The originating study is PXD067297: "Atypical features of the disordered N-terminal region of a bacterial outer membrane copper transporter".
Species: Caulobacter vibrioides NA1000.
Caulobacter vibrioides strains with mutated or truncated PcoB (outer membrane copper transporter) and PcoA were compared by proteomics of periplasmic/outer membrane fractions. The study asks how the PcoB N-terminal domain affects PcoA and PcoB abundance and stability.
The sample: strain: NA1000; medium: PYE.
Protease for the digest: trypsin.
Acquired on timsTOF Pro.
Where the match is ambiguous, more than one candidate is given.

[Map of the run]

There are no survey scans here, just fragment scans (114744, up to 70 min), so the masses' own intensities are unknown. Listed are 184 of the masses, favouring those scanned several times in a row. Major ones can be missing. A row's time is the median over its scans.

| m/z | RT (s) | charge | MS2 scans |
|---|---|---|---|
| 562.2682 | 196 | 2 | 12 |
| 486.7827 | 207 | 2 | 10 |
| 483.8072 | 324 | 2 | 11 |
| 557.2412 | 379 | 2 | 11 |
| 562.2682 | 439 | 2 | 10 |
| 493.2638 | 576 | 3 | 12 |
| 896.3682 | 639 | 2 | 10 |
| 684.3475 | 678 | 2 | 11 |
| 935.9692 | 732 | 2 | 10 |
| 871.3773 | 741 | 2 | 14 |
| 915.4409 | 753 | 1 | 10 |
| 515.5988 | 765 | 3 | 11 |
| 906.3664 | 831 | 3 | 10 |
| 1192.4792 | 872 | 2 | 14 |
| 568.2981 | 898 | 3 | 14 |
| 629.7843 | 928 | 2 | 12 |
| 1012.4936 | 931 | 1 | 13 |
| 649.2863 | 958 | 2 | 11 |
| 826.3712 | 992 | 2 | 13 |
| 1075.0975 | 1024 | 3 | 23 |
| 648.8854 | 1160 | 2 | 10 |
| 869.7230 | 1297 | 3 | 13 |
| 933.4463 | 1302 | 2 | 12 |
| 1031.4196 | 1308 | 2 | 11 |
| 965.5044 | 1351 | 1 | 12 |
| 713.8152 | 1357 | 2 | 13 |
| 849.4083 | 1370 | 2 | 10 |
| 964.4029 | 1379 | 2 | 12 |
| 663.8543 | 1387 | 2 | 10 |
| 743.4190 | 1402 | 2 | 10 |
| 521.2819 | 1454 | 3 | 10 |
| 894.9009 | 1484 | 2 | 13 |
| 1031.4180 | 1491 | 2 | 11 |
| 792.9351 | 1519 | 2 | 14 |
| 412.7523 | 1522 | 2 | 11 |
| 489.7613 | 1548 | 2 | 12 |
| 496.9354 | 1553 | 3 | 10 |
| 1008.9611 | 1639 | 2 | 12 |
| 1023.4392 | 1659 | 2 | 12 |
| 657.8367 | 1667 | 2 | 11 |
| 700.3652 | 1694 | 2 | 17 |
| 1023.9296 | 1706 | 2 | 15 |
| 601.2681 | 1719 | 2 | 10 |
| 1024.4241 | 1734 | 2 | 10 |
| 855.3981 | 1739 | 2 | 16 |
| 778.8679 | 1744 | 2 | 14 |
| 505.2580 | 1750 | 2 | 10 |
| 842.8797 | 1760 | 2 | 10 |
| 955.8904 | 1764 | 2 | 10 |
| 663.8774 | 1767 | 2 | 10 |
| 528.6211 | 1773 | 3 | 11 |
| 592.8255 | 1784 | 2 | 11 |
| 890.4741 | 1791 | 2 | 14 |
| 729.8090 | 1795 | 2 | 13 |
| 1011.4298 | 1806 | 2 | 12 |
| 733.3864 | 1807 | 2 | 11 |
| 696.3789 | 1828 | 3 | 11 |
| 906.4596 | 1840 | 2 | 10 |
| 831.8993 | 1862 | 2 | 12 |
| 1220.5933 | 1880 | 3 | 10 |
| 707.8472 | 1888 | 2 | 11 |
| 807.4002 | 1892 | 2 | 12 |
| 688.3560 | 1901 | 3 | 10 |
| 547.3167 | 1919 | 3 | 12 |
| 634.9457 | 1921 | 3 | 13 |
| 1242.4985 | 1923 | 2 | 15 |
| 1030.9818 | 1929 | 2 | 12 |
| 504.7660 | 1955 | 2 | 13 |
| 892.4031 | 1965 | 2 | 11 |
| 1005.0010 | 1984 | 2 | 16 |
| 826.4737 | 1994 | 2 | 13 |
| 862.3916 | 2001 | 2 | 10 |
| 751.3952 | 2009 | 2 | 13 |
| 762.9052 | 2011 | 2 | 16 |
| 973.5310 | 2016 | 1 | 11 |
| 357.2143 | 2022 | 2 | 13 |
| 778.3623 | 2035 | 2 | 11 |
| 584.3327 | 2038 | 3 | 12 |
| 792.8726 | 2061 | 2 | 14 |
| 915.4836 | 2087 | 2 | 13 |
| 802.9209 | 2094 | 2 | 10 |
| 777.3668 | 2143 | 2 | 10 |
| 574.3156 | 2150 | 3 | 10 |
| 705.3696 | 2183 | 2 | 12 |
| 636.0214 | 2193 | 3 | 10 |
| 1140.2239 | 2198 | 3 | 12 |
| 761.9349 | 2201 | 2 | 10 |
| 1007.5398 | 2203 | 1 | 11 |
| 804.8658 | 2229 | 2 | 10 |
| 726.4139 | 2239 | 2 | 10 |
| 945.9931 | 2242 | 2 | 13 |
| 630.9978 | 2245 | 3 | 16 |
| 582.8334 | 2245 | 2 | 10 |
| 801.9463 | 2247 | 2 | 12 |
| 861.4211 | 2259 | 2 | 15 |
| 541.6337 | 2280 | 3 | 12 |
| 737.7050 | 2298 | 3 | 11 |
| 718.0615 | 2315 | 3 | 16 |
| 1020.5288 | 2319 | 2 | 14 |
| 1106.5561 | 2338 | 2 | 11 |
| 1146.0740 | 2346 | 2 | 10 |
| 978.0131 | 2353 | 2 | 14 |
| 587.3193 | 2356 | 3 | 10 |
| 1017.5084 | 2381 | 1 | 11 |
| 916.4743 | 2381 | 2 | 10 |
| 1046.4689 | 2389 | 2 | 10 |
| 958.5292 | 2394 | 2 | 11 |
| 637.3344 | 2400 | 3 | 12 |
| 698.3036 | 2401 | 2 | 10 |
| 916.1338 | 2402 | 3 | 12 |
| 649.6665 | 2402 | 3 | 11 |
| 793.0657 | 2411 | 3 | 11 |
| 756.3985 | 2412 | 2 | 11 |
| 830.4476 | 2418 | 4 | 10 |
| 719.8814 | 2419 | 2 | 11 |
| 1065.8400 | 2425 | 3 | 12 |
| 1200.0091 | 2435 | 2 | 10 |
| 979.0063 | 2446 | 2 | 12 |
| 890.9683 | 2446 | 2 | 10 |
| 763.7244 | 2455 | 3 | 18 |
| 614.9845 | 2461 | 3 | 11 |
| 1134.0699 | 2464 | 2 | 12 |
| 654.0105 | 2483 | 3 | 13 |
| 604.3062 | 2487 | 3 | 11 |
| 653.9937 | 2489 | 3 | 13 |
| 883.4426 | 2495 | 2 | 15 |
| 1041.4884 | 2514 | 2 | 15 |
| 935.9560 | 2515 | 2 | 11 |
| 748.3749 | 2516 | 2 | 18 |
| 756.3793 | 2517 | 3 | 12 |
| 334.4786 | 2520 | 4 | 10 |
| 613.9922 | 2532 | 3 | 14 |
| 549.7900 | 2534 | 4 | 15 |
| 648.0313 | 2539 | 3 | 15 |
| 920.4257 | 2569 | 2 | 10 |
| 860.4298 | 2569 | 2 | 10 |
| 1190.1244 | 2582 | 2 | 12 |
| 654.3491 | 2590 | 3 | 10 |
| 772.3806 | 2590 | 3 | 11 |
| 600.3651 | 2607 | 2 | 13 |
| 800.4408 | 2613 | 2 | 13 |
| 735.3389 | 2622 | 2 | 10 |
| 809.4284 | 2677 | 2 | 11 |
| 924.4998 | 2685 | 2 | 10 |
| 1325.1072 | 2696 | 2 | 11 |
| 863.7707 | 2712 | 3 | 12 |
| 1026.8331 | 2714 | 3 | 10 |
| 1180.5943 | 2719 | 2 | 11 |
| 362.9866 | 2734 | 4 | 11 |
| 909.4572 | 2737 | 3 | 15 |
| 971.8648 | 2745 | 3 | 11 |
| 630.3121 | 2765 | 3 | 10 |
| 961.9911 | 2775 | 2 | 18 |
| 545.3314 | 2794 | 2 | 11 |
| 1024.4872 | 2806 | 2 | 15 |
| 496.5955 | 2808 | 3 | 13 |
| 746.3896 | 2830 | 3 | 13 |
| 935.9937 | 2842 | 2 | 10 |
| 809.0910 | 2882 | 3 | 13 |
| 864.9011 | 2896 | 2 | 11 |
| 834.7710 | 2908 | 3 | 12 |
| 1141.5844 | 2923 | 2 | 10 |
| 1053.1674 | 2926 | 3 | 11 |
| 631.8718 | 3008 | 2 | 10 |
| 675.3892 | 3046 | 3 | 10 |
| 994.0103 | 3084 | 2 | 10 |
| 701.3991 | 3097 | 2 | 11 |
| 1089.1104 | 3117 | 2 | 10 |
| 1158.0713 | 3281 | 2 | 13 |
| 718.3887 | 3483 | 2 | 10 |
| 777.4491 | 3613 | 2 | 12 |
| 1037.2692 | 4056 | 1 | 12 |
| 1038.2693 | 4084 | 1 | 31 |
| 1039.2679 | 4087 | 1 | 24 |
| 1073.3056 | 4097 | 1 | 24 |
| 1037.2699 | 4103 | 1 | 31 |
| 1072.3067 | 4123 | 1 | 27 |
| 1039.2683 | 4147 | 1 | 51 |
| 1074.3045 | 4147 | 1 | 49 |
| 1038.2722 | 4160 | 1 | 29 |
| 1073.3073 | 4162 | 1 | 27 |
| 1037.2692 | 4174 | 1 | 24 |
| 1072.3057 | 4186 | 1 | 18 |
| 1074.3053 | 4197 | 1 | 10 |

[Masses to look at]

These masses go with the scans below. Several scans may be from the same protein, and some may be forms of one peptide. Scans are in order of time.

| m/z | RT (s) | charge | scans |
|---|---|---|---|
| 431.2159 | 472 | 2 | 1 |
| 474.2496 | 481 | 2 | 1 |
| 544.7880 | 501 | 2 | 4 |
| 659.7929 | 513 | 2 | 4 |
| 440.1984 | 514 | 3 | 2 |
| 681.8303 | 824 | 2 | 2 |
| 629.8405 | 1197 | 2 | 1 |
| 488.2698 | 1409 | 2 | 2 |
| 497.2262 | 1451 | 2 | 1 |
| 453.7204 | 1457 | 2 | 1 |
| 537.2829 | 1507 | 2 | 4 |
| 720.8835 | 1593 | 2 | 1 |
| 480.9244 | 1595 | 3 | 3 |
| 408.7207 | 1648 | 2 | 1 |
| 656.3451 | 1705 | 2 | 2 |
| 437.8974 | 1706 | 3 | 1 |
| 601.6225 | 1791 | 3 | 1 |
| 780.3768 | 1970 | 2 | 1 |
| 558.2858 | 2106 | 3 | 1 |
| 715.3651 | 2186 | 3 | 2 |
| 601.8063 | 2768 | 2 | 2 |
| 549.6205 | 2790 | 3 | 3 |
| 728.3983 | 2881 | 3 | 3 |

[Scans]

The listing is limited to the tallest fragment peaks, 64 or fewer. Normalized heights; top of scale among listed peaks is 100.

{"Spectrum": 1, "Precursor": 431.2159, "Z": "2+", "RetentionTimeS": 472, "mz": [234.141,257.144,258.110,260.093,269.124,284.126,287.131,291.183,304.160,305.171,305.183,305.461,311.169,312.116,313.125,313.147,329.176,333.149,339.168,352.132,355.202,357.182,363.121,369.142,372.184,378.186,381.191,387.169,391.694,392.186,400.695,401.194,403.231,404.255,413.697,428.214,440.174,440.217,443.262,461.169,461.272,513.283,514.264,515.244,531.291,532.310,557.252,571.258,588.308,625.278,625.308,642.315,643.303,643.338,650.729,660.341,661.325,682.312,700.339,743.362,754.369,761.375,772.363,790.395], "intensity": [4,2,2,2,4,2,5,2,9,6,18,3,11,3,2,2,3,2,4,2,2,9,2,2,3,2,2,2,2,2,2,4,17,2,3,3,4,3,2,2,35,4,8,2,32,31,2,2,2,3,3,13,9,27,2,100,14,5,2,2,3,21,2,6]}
Fragment assignments: 305.183 y3, 404.255 y4, 461.272 y5, 532.310 y6, 790.395 y8, 557.252 b6, 443.262 y5-H2O, 643.338 y7-H2O, 312.116 b3-H2O, 440.174 b5-H2O, 258.110 internal EAG
Likeliest peptide: AEEAGVASK (confidence 0.90)

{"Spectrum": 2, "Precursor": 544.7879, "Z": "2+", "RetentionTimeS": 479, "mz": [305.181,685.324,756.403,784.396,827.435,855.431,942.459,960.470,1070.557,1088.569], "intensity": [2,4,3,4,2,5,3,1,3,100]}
Fragment assignments: 305.181 y3, 685.324 b7, 784.396 b8, 855.431 b9, 942.459 b10, 756.403 a8, 827.435 a9, 1088.569 precursor
Likeliest peptide: ARAEEAGVASK (confidence 0.90)

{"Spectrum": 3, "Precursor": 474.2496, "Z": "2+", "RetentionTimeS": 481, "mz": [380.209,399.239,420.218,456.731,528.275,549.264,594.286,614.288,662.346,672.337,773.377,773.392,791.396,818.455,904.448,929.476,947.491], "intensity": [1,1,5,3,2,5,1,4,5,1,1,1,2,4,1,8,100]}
Fragment assignments: 420.218 y4, 549.264 y5, 662.346 y6, 818.455 y7, 399.239 b3, 528.275 b4, 773.377 b7, 947.491 precursor
Likeliest peptide: ERLETSGR (confidence 0.99)

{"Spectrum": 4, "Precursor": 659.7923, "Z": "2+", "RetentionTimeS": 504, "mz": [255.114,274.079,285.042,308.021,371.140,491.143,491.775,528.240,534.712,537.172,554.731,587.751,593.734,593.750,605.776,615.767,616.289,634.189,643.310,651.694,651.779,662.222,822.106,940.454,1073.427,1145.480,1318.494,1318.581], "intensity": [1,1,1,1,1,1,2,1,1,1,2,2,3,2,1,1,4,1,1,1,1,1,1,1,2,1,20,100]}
Fragment assignments: 1073.427 b9, 1318.581 precursor
Likeliest peptide: C[+57.0215]SDRPEAQEAR (confidence 0.60)

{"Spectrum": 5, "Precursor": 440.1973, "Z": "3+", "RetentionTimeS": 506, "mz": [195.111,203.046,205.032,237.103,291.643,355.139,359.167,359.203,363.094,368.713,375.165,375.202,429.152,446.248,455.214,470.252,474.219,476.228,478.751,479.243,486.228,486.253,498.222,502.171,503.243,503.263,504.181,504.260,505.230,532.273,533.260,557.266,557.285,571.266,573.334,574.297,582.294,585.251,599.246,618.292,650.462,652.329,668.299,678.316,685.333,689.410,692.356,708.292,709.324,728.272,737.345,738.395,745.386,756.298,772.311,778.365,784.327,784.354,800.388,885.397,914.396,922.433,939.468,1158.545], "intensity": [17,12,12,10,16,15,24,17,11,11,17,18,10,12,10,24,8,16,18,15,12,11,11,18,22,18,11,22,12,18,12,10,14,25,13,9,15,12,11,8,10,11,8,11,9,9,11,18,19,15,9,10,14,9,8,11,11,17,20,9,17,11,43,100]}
Fragment assignments: 375.202 y3, 503.263 y4, 574.297 y5, 800.388 y7, 478.751 y8²⁺, 1158.545 y10, 363.094 b3, 486.228 y4-NH3, 557.266 y5-NH3, 685.333 y6-H2O, 939.468 y8-NH3, 571.266 y10-NH3²⁺, 502.171 b4-NH3, 728.272 b6-NH3, 359.167 internal SDR
Likeliest peptide: C[+57.0215]SDRPEAQEAR (confidence 0.99)

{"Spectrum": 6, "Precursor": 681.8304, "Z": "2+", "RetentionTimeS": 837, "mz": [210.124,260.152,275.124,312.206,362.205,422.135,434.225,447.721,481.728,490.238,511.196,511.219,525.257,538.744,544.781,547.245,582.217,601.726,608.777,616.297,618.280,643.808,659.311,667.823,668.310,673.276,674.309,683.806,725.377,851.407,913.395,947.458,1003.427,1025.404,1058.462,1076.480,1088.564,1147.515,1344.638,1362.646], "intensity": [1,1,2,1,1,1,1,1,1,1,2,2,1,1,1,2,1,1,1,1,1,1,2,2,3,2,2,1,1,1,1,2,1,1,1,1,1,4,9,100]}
Fragment assignments: nothing assigned
Likeliest peptide: unidentified

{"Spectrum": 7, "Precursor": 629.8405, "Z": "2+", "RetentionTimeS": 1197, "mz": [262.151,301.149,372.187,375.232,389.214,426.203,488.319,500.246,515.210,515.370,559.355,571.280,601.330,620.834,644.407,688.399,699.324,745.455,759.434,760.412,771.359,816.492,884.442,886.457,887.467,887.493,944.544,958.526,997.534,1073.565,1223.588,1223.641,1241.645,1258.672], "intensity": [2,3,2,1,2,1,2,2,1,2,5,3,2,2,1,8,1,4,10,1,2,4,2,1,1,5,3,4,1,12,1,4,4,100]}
Fragment assignments: 262.151 y2, 375.232 y3, 488.319 y4, 559.355 y5, 688.399 y6, 759.434 y7, 887.493 y8, 958.526 y9, 1073.565 y10, 601.330 y11²⁺, 301.149 b3, 372.187 b4, 500.246 b5, 571.280 b6, 771.359 b8, 884.442 b9, 997.534 b10, 620.834 precursor-H2O²⁺, 1258.672 precursor
Likeliest peptide: GKDAQAEAILSR (confidence 0.99)

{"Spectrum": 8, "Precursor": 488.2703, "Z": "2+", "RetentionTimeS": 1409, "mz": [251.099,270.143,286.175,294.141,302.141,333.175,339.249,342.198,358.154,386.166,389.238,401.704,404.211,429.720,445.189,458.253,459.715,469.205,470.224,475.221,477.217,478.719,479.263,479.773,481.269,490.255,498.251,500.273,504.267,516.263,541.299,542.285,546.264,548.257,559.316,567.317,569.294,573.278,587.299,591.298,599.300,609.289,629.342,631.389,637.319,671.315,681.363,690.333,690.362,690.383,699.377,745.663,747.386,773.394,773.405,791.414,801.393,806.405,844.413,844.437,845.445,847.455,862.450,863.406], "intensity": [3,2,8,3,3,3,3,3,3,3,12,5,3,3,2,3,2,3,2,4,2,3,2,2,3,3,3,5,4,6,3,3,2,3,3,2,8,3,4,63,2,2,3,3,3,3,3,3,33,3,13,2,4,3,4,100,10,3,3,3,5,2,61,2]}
Fragment assignments: 389.238 y3, 504.267 y4, 591.298 y5, 690.362 y6, 791.414 y7, 862.450 y8, 286.175 b3, 587.299 b6, 773.405 y7-H2O, 844.437 y8-H2O, 569.294 b6-H2O, 479.263 precursor-H2O²⁺, 445.189 internal SDLE
Likeliest peptide: IATVSDLEK (confidence 0.99)

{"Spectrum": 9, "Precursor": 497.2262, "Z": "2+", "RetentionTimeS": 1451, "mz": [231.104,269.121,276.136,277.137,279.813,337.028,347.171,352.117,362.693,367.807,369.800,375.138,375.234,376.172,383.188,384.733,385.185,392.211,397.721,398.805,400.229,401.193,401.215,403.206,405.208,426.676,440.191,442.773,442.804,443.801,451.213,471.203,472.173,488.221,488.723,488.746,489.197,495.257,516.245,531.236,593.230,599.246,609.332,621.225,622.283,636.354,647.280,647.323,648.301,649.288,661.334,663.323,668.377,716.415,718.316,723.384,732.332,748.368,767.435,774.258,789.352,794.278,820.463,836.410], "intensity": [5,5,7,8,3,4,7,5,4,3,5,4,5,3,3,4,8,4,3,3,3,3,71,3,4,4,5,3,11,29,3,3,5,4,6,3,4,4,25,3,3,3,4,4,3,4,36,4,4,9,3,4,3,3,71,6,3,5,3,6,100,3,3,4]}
Fragment assignments: 401.215 y3, 516.245 y4, 647.280 y5, 718.316 y6, 789.352 y7, 276.136 b3, 347.171 b4, 593.230 b6, 488.221 precursor-H2O²⁺, 488.723 precursor-NH3²⁺
Likeliest peptide: GFAAMDPER (confidence 0.99)

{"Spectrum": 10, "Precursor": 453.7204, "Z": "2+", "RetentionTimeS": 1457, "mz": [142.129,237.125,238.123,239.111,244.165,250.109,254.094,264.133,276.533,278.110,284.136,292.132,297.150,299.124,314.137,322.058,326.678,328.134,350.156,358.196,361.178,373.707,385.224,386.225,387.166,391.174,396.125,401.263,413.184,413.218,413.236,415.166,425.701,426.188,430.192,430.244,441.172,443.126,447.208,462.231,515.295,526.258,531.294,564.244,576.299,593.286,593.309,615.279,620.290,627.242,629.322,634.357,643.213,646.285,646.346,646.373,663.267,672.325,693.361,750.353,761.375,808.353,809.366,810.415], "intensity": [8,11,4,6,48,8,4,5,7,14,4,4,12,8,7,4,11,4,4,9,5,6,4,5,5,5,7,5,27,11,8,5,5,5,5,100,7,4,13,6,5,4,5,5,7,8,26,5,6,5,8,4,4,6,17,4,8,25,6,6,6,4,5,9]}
Fragment assignments: 244.165 y2, 430.244 y3, 593.309 y4, 314.137 b3, 663.267 b5, 413.218 y3-NH3
Likeliest peptide: ET[-18.0106]TYWPK (confidence 0.30) or ETT[-18.0106]YWPK (confidence 0.30) or E[-18.0106]TTYWPK (confidence 0.20)
The fragments leave the site open.

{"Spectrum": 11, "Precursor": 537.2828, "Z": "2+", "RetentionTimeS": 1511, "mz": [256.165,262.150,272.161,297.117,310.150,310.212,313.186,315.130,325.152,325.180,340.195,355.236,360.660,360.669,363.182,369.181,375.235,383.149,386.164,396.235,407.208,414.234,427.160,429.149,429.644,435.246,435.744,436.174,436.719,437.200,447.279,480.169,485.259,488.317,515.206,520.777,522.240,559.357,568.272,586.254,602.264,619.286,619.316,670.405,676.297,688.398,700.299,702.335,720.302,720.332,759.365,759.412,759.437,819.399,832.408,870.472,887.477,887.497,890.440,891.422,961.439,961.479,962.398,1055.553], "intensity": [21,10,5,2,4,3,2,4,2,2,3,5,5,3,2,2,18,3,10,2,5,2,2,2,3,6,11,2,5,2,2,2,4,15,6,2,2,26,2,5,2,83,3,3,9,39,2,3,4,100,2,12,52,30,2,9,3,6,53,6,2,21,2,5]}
Compared with scan 7, the neutral mass is about 185.12 Da lighter. Recurring here: that scan's y2, y3, y4, y5, y6, y7 and y8. Shifted by that mass: that scan's b5 to 315.130 (b3 here), b6 to 386.164 (b4 here), b8 to 586.254 (b6 here).
Fragment assignments: 262.150 y2, 375.235 y3, 488.317 y4, 559.357 y5, 688.398 y6, 759.437 y7, 887.497 y8, 315.130 b3, 386.164 b4, 515.206 b5, 586.254 b6, 870.472 y8-NH3, 435.246 y8-H2O²⁺, 297.117 b3-H2O
Likeliest peptide: DAQAEAILSR (confidence 0.99)
Probably co-isolated: LAAVTPDMTR/2 at m/z 537.78, with 256.165 b3, 355.236 b4, 407.208 y3, 619.286 y5, 720.332 y6, 819.399 y7, 890.440 y8, 961.479 y9

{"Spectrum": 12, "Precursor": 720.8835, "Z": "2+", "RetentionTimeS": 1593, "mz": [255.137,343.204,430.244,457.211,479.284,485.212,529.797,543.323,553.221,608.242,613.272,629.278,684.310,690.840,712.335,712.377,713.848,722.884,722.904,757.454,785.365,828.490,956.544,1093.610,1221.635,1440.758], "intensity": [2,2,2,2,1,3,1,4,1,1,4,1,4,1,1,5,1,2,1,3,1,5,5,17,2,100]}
Fragment assignments: 343.204 y3, 430.244 y4, 543.323 y5, 757.454 y7, 828.490 y8, 956.544 y9, 1093.610 y10, 485.212 b4, 613.272 b5, 684.310 b6, 785.365 b7, 712.377 precursor-NH3²⁺, 1440.758 precursor
Likeliest peptide: AFEHQATILSAPR (confidence 0.99)

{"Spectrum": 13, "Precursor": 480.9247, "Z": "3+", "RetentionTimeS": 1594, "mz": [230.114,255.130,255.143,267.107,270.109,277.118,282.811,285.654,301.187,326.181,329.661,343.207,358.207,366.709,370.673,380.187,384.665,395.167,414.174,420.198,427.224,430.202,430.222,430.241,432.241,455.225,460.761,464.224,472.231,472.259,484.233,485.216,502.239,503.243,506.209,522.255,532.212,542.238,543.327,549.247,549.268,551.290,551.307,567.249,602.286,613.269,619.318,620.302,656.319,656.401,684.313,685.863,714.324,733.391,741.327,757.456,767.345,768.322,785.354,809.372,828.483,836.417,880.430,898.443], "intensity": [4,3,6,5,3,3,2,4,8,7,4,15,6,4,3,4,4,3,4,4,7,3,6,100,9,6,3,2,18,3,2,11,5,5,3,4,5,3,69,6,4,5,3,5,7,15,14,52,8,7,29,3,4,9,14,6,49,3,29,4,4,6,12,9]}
Same neutral mass as scan 12, at another charge and at about the same time. Recurring here: scan 12's b5, b6, b7, y3, y4, y5, y7 and y8.
Fragment assignments: 343.207 y3, 430.241 y4, 543.327 y5, 656.401 y6, 757.456 y7, 828.483 y8, 485.216 b4, 613.269 b5, 684.313 b6, 785.354 b7, 898.443 b8, 255.143 y2-NH3, 326.181 y3-NH3, 767.345 b7-H2O, 768.322 b7-NH3, 384.665 b7-NH3²⁺, 880.430 b8-H2O, 656.319 a6, 267.107 internal EH, 277.118 internal FE, 395.167 internal EHQ, 414.174 internal FEH, 542.238 internal FEHQ
Likeliest peptide: AFEHQATILSAPR (confidence 0.99)

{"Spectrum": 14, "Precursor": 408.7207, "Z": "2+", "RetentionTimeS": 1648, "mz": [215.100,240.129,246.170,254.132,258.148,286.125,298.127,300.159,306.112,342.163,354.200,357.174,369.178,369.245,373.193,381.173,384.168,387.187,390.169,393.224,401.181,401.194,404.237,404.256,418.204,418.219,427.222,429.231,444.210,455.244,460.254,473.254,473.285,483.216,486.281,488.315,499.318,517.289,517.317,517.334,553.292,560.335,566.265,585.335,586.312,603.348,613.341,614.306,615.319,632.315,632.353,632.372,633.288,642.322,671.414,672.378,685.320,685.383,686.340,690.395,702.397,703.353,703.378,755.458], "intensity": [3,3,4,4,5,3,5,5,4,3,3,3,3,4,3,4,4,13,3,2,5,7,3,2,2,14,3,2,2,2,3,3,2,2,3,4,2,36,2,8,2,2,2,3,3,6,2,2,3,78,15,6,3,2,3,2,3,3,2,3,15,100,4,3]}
Fragment assignments: 418.219 y3, 517.289 y4, 632.315 y5, 703.353 y6, 300.159 b3, 642.322 b6, 401.194 y3-NH3, 614.306 y5-H2O, 401.181 internal DVW
Likeliest peptide: LADVWGR (confidence 0.99)

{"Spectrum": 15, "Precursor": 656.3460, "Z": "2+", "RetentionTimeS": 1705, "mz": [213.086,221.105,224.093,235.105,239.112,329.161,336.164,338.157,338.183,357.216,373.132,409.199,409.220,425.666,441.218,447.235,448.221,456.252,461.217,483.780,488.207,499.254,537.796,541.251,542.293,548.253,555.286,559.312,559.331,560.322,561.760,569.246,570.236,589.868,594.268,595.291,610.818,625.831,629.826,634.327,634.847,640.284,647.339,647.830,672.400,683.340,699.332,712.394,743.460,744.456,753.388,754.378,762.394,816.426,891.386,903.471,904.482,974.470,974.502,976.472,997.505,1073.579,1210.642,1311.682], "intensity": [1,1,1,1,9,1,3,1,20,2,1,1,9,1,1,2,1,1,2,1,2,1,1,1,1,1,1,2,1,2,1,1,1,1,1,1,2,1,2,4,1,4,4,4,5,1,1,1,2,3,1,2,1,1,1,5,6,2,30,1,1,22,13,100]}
Fragment assignments: 559.312 y5, 672.400 y6, 903.471 y8, 974.502 y9, 1073.579 y10, 1210.642 y11, 239.112 b2, 338.183 b3, 409.220 b4, 569.246 b5, 640.284 b6, 542.293 y5-NH3, 221.105 b2-H2O, 541.251 a5, 647.339 precursor-H2O²⁺, 647.830 precursor-NH3²⁺, 1311.682 precursor, 904.482 y8 iso1
Likeliest peptide: THVAC[+57.0215]ALLEAAR (confidence 0.99)

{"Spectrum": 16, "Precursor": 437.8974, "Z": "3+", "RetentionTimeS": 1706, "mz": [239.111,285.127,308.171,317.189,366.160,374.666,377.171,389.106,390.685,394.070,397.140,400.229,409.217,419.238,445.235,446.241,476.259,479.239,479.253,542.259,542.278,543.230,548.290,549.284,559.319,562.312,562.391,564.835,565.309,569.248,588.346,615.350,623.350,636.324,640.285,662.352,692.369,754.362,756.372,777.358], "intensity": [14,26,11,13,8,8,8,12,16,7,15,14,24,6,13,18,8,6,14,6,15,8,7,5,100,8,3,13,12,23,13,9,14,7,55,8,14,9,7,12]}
Same neutral mass as scan 15, at another charge and at about the same time. Shared peaks include scan 15's b2, b4, b5, b6 and y5.
Fragment assignments: 317.189 y3, 446.241 y4, 559.319 y5, 239.111 b2, 409.217 b4, 569.248 b5, 285.127 b5²⁺, 640.285 b6, 479.239 y9-NH3²⁺, 308.171 internal HVA
Likeliest peptide: THVAC[+57.0215]ALLEAAR (confidence 0.99)

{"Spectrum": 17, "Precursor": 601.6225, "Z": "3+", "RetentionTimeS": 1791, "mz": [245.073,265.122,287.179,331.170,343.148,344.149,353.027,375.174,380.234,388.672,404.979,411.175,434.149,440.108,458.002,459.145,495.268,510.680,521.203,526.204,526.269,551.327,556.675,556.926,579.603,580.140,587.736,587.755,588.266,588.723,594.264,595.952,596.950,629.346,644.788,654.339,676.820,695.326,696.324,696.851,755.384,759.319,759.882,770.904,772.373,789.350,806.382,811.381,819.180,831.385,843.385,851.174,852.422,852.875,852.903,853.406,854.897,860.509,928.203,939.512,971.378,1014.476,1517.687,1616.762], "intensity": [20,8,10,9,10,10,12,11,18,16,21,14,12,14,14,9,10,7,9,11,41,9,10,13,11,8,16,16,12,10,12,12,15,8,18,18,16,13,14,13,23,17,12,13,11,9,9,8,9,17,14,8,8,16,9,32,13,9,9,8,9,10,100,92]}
Fragment assignments: 526.269 y4, 654.339 y5, 755.384 y6, 1014.476 y8, 587.755 y9²⁺, 1517.687 y12, 1616.762 y13, 629.346 b6, 843.385 y14-H2O²⁺, 595.952 precursor-NH3³⁺, 434.149 internal IC[+57.0215]C[+57.0215]
Likeliest peptide: VSVETIC[+57.0215]C[+57.0215]VTQHDVR (confidence 0.99)

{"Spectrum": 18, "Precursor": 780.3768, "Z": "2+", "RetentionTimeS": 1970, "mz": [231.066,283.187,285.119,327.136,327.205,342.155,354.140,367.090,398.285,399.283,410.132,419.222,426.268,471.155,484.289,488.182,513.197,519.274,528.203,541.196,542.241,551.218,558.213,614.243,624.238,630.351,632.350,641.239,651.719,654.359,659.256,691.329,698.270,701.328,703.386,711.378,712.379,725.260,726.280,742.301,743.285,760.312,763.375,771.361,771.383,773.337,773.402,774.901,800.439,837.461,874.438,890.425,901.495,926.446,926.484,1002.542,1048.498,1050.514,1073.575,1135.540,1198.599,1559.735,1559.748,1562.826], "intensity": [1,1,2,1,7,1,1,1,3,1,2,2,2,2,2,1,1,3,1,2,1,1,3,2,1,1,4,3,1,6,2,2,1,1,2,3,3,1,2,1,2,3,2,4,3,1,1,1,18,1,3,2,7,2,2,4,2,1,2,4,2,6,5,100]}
Fragment assignments: 519.274 y4, 632.350 y5, 703.386 y6, 800.439 y7, 901.495 y8, 1002.542 y9, 1073.575 y10, 558.213 b6, 659.256 b7, 760.312 b8, 541.196 b6-NH3, 742.301 b8-H2O, 743.285 b8-NH3, 771.361 precursor-H2O²⁺, 1559.748 precursor
Likeliest peptide: AADDNATTPALTGWR (confidence 0.99)

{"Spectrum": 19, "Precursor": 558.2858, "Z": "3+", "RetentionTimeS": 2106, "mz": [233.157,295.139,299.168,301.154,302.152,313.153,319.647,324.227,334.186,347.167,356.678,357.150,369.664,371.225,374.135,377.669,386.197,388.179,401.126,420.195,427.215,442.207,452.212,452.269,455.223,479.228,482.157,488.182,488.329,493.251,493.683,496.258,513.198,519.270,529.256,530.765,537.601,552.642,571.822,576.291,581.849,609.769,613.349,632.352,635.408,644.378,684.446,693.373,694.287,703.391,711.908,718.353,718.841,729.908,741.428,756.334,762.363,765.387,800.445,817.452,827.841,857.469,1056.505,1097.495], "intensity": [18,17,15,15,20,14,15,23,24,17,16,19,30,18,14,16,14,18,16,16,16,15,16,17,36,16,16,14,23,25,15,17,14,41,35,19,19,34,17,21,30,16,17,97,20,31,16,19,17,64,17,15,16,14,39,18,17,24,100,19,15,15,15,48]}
Against scan 18, this peptide measures about 113.10 Da heavier. Recurring here: that scan's y4, y5, y6 and y7.
Fragment assignments: 519.270 y4, 632.352 y5, 703.391 y6, 800.445 y7, 493.251 y9-NH3²⁺
Likeliest peptide: IAADDNATTPALTGWR (confidence 0.90)

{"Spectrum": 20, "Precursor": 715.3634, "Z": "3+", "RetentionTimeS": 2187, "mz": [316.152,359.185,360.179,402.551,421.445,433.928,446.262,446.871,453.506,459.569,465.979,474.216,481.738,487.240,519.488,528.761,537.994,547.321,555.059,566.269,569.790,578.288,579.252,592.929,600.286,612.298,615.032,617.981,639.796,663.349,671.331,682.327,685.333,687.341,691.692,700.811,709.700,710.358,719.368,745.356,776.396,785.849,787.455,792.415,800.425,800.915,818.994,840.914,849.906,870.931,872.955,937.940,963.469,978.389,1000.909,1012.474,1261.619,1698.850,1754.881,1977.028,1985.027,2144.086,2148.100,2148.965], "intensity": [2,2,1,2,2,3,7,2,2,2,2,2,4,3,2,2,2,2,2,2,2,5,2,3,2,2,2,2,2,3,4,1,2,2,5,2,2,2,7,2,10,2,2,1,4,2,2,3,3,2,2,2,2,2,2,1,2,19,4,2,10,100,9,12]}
Fragment assignments: 446.262 y4, 787.455 y7, 800.425 y14²⁺, 691.692 y19³⁺, 682.327 b7, 578.288 b11²⁺, 792.415 b15²⁺, 1698.850 b16, 849.906 b16²⁺, 569.790 b11-NH3²⁺, 840.914 b16-H2O²⁺, 709.700 precursor-NH3³⁺, 2144.086 precursor
Likeliest peptide: ASLSADHKPTFSDLLDPTTK (confidence 0.90)
Probably co-isolated: FDQGAVTHEVVWGGDASITR/3 at m/z 715.68, with 547.321 y5, 719.368 y7, 776.396 y8, 1754.881 y17

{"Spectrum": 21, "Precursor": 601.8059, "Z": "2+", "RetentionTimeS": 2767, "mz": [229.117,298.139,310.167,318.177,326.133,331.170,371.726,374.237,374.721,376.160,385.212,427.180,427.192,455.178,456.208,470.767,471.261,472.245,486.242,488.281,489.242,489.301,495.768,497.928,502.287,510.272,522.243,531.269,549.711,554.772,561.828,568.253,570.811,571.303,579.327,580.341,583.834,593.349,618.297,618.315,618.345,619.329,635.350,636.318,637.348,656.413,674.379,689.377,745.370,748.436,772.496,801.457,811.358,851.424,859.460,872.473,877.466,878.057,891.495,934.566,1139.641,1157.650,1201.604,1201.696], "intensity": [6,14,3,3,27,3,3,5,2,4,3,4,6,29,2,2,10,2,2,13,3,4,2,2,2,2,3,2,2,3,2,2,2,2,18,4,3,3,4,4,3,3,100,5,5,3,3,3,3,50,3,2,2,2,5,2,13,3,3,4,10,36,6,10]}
Fragment assignments: 374.237 y3, 488.281 y4, 635.350 y5, 318.177 y5²⁺, 748.436 y6, 374.721 y6²⁺, 877.466 y7, 326.133 b3, 455.178 b4, 568.253 b5, 471.261 y4-NH3, 618.315 y5-NH3, 859.460 y7-H2O, 811.358 b7-H2O, 298.139 a3, 427.180 a4, 229.117 internal VE, 376.160 internal FNN, 489.242 internal IFNN
Likeliest peptide: [-17.0265]-QDVEIFNNLK (confidence 0.99)

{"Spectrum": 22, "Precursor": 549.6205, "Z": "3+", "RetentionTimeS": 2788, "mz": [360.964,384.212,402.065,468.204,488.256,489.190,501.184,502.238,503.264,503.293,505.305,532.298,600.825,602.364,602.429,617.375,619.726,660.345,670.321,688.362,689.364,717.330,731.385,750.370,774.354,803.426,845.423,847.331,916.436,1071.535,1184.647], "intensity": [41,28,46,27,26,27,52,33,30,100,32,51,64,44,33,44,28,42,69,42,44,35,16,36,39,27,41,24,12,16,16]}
Fragment assignments: nothing assigned
Likeliest peptide: unidentified

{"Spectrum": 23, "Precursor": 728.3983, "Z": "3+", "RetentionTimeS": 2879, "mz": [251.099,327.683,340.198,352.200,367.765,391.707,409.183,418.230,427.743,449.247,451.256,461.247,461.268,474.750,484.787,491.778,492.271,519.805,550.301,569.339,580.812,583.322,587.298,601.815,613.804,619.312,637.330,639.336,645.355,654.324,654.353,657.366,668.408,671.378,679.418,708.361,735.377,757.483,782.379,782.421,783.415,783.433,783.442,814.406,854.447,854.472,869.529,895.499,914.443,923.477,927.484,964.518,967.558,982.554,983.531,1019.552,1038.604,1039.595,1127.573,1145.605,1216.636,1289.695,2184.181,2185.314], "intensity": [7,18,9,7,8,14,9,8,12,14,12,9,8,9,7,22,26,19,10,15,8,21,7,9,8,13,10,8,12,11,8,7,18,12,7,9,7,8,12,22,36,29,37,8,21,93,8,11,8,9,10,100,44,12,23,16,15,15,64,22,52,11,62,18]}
Fragment assignments: 569.339 y5, 668.408 y6, 783.433 y7, 854.472 y8, 427.743 y8²⁺, 967.558 y9, 1038.604 y10, 519.805 y10²⁺, 583.322 b5, 654.353 b6, 327.683 b6²⁺, 782.421 b7, 391.707 b7²⁺, 895.499 b8, 491.778 b9²⁺, 1145.605 b10, 1216.636 b11, 983.531 b18²⁺, 637.330 b6-NH3, 964.518 b9-H2O, 1127.573 b10-H2O, 352.200 internal THL
Likeliest peptide: RPLTDAQLSYALADVTHLAK (confidence 0.99)

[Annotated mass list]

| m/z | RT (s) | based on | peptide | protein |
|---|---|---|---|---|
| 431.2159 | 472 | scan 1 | AEEAGVASK | rnd |
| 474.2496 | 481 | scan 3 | ERLETSGR | rnd |
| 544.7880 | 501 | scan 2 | ARAEEAGVASK | rnd |
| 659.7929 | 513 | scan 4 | C[+57.0215]SDRPEAQEAR (uncertain) | nadK, if the peptide is right |
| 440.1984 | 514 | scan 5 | C[+57.0215]SDRPEAQEAR | nadK |
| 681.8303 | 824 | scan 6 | unlabelled | - |
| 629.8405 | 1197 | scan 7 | GKDAQAEAILSR | Glucose/fructose transport protein (A0A0H3C6H3) |
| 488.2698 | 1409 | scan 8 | IATVSDLEK | rnd |
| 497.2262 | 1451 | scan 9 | GFAAMDPER | General stress protein GsiB (A0A0H3C7G4) |
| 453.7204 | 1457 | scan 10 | ET[-18.0106]TYWPK (only a guess) | rnd, if the peptide is right |
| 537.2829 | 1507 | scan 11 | DAQAEAILSR | Glucose/fructose transport protein (A0A0H3C6H3) |
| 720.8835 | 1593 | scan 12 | AFEHQATILSAPR | bioD |
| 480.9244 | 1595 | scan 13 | AFEHQATILSAPR | bioD |
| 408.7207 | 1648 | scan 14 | LADVWGR | Glucose/fructose transport protein (A0A0H3C6H3) |
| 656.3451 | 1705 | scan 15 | THVAC[+57.0215]ALLEAAR | bioD |
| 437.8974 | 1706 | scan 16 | THVAC[+57.0215]ALLEAAR | bioD |
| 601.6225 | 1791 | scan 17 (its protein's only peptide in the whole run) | VSVETIC[+57.0215]C[+57.0215]VTQHDVR | Outer membrane protein (A0A0H3C6A2) (rests on one peptide) |
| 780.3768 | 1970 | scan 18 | AADDNATTPALTGWR | rnd |
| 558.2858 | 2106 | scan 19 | IAADDNATTPALTGWR | rnd |
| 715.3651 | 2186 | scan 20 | ASLSADHKPTFSDLLDPTTK | Glucose/fructose transport protein (A0A0H3C6H3) |
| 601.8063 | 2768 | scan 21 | [-17.0265]-QDVEIFNNLK | rnd |
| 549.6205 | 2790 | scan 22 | unlabelled | - |
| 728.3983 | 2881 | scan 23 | RPLTDAQLSYALADVTHLAK | rnd |

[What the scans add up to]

- Scans 1, 2, 3, 8, 18, 19, 21 and 23: 8 peptides of Ribonuclease D (rnd, A0A0H3CAA2). These scans cover residues 83-92, 140-159, 166-173, 316-326 and 328-352 of its 389 residues. Scan 10 may belong here too.
- Scans 7, 11, 14 and 20: 4 peptides of Glucose/fructose transport protein (CCNA_00857, A0A0H3C6H3). These scans cover residues 85-91, 224-235 and 251-270 of its 478 residues.
- Scans 12, 13, 15 and 16: 2 peptides of ATP-dependent dethiobiotin synthetase BioD (bioD, B8GVE1). These scans cover residues 16-27 and 192-204 of its 219 residues.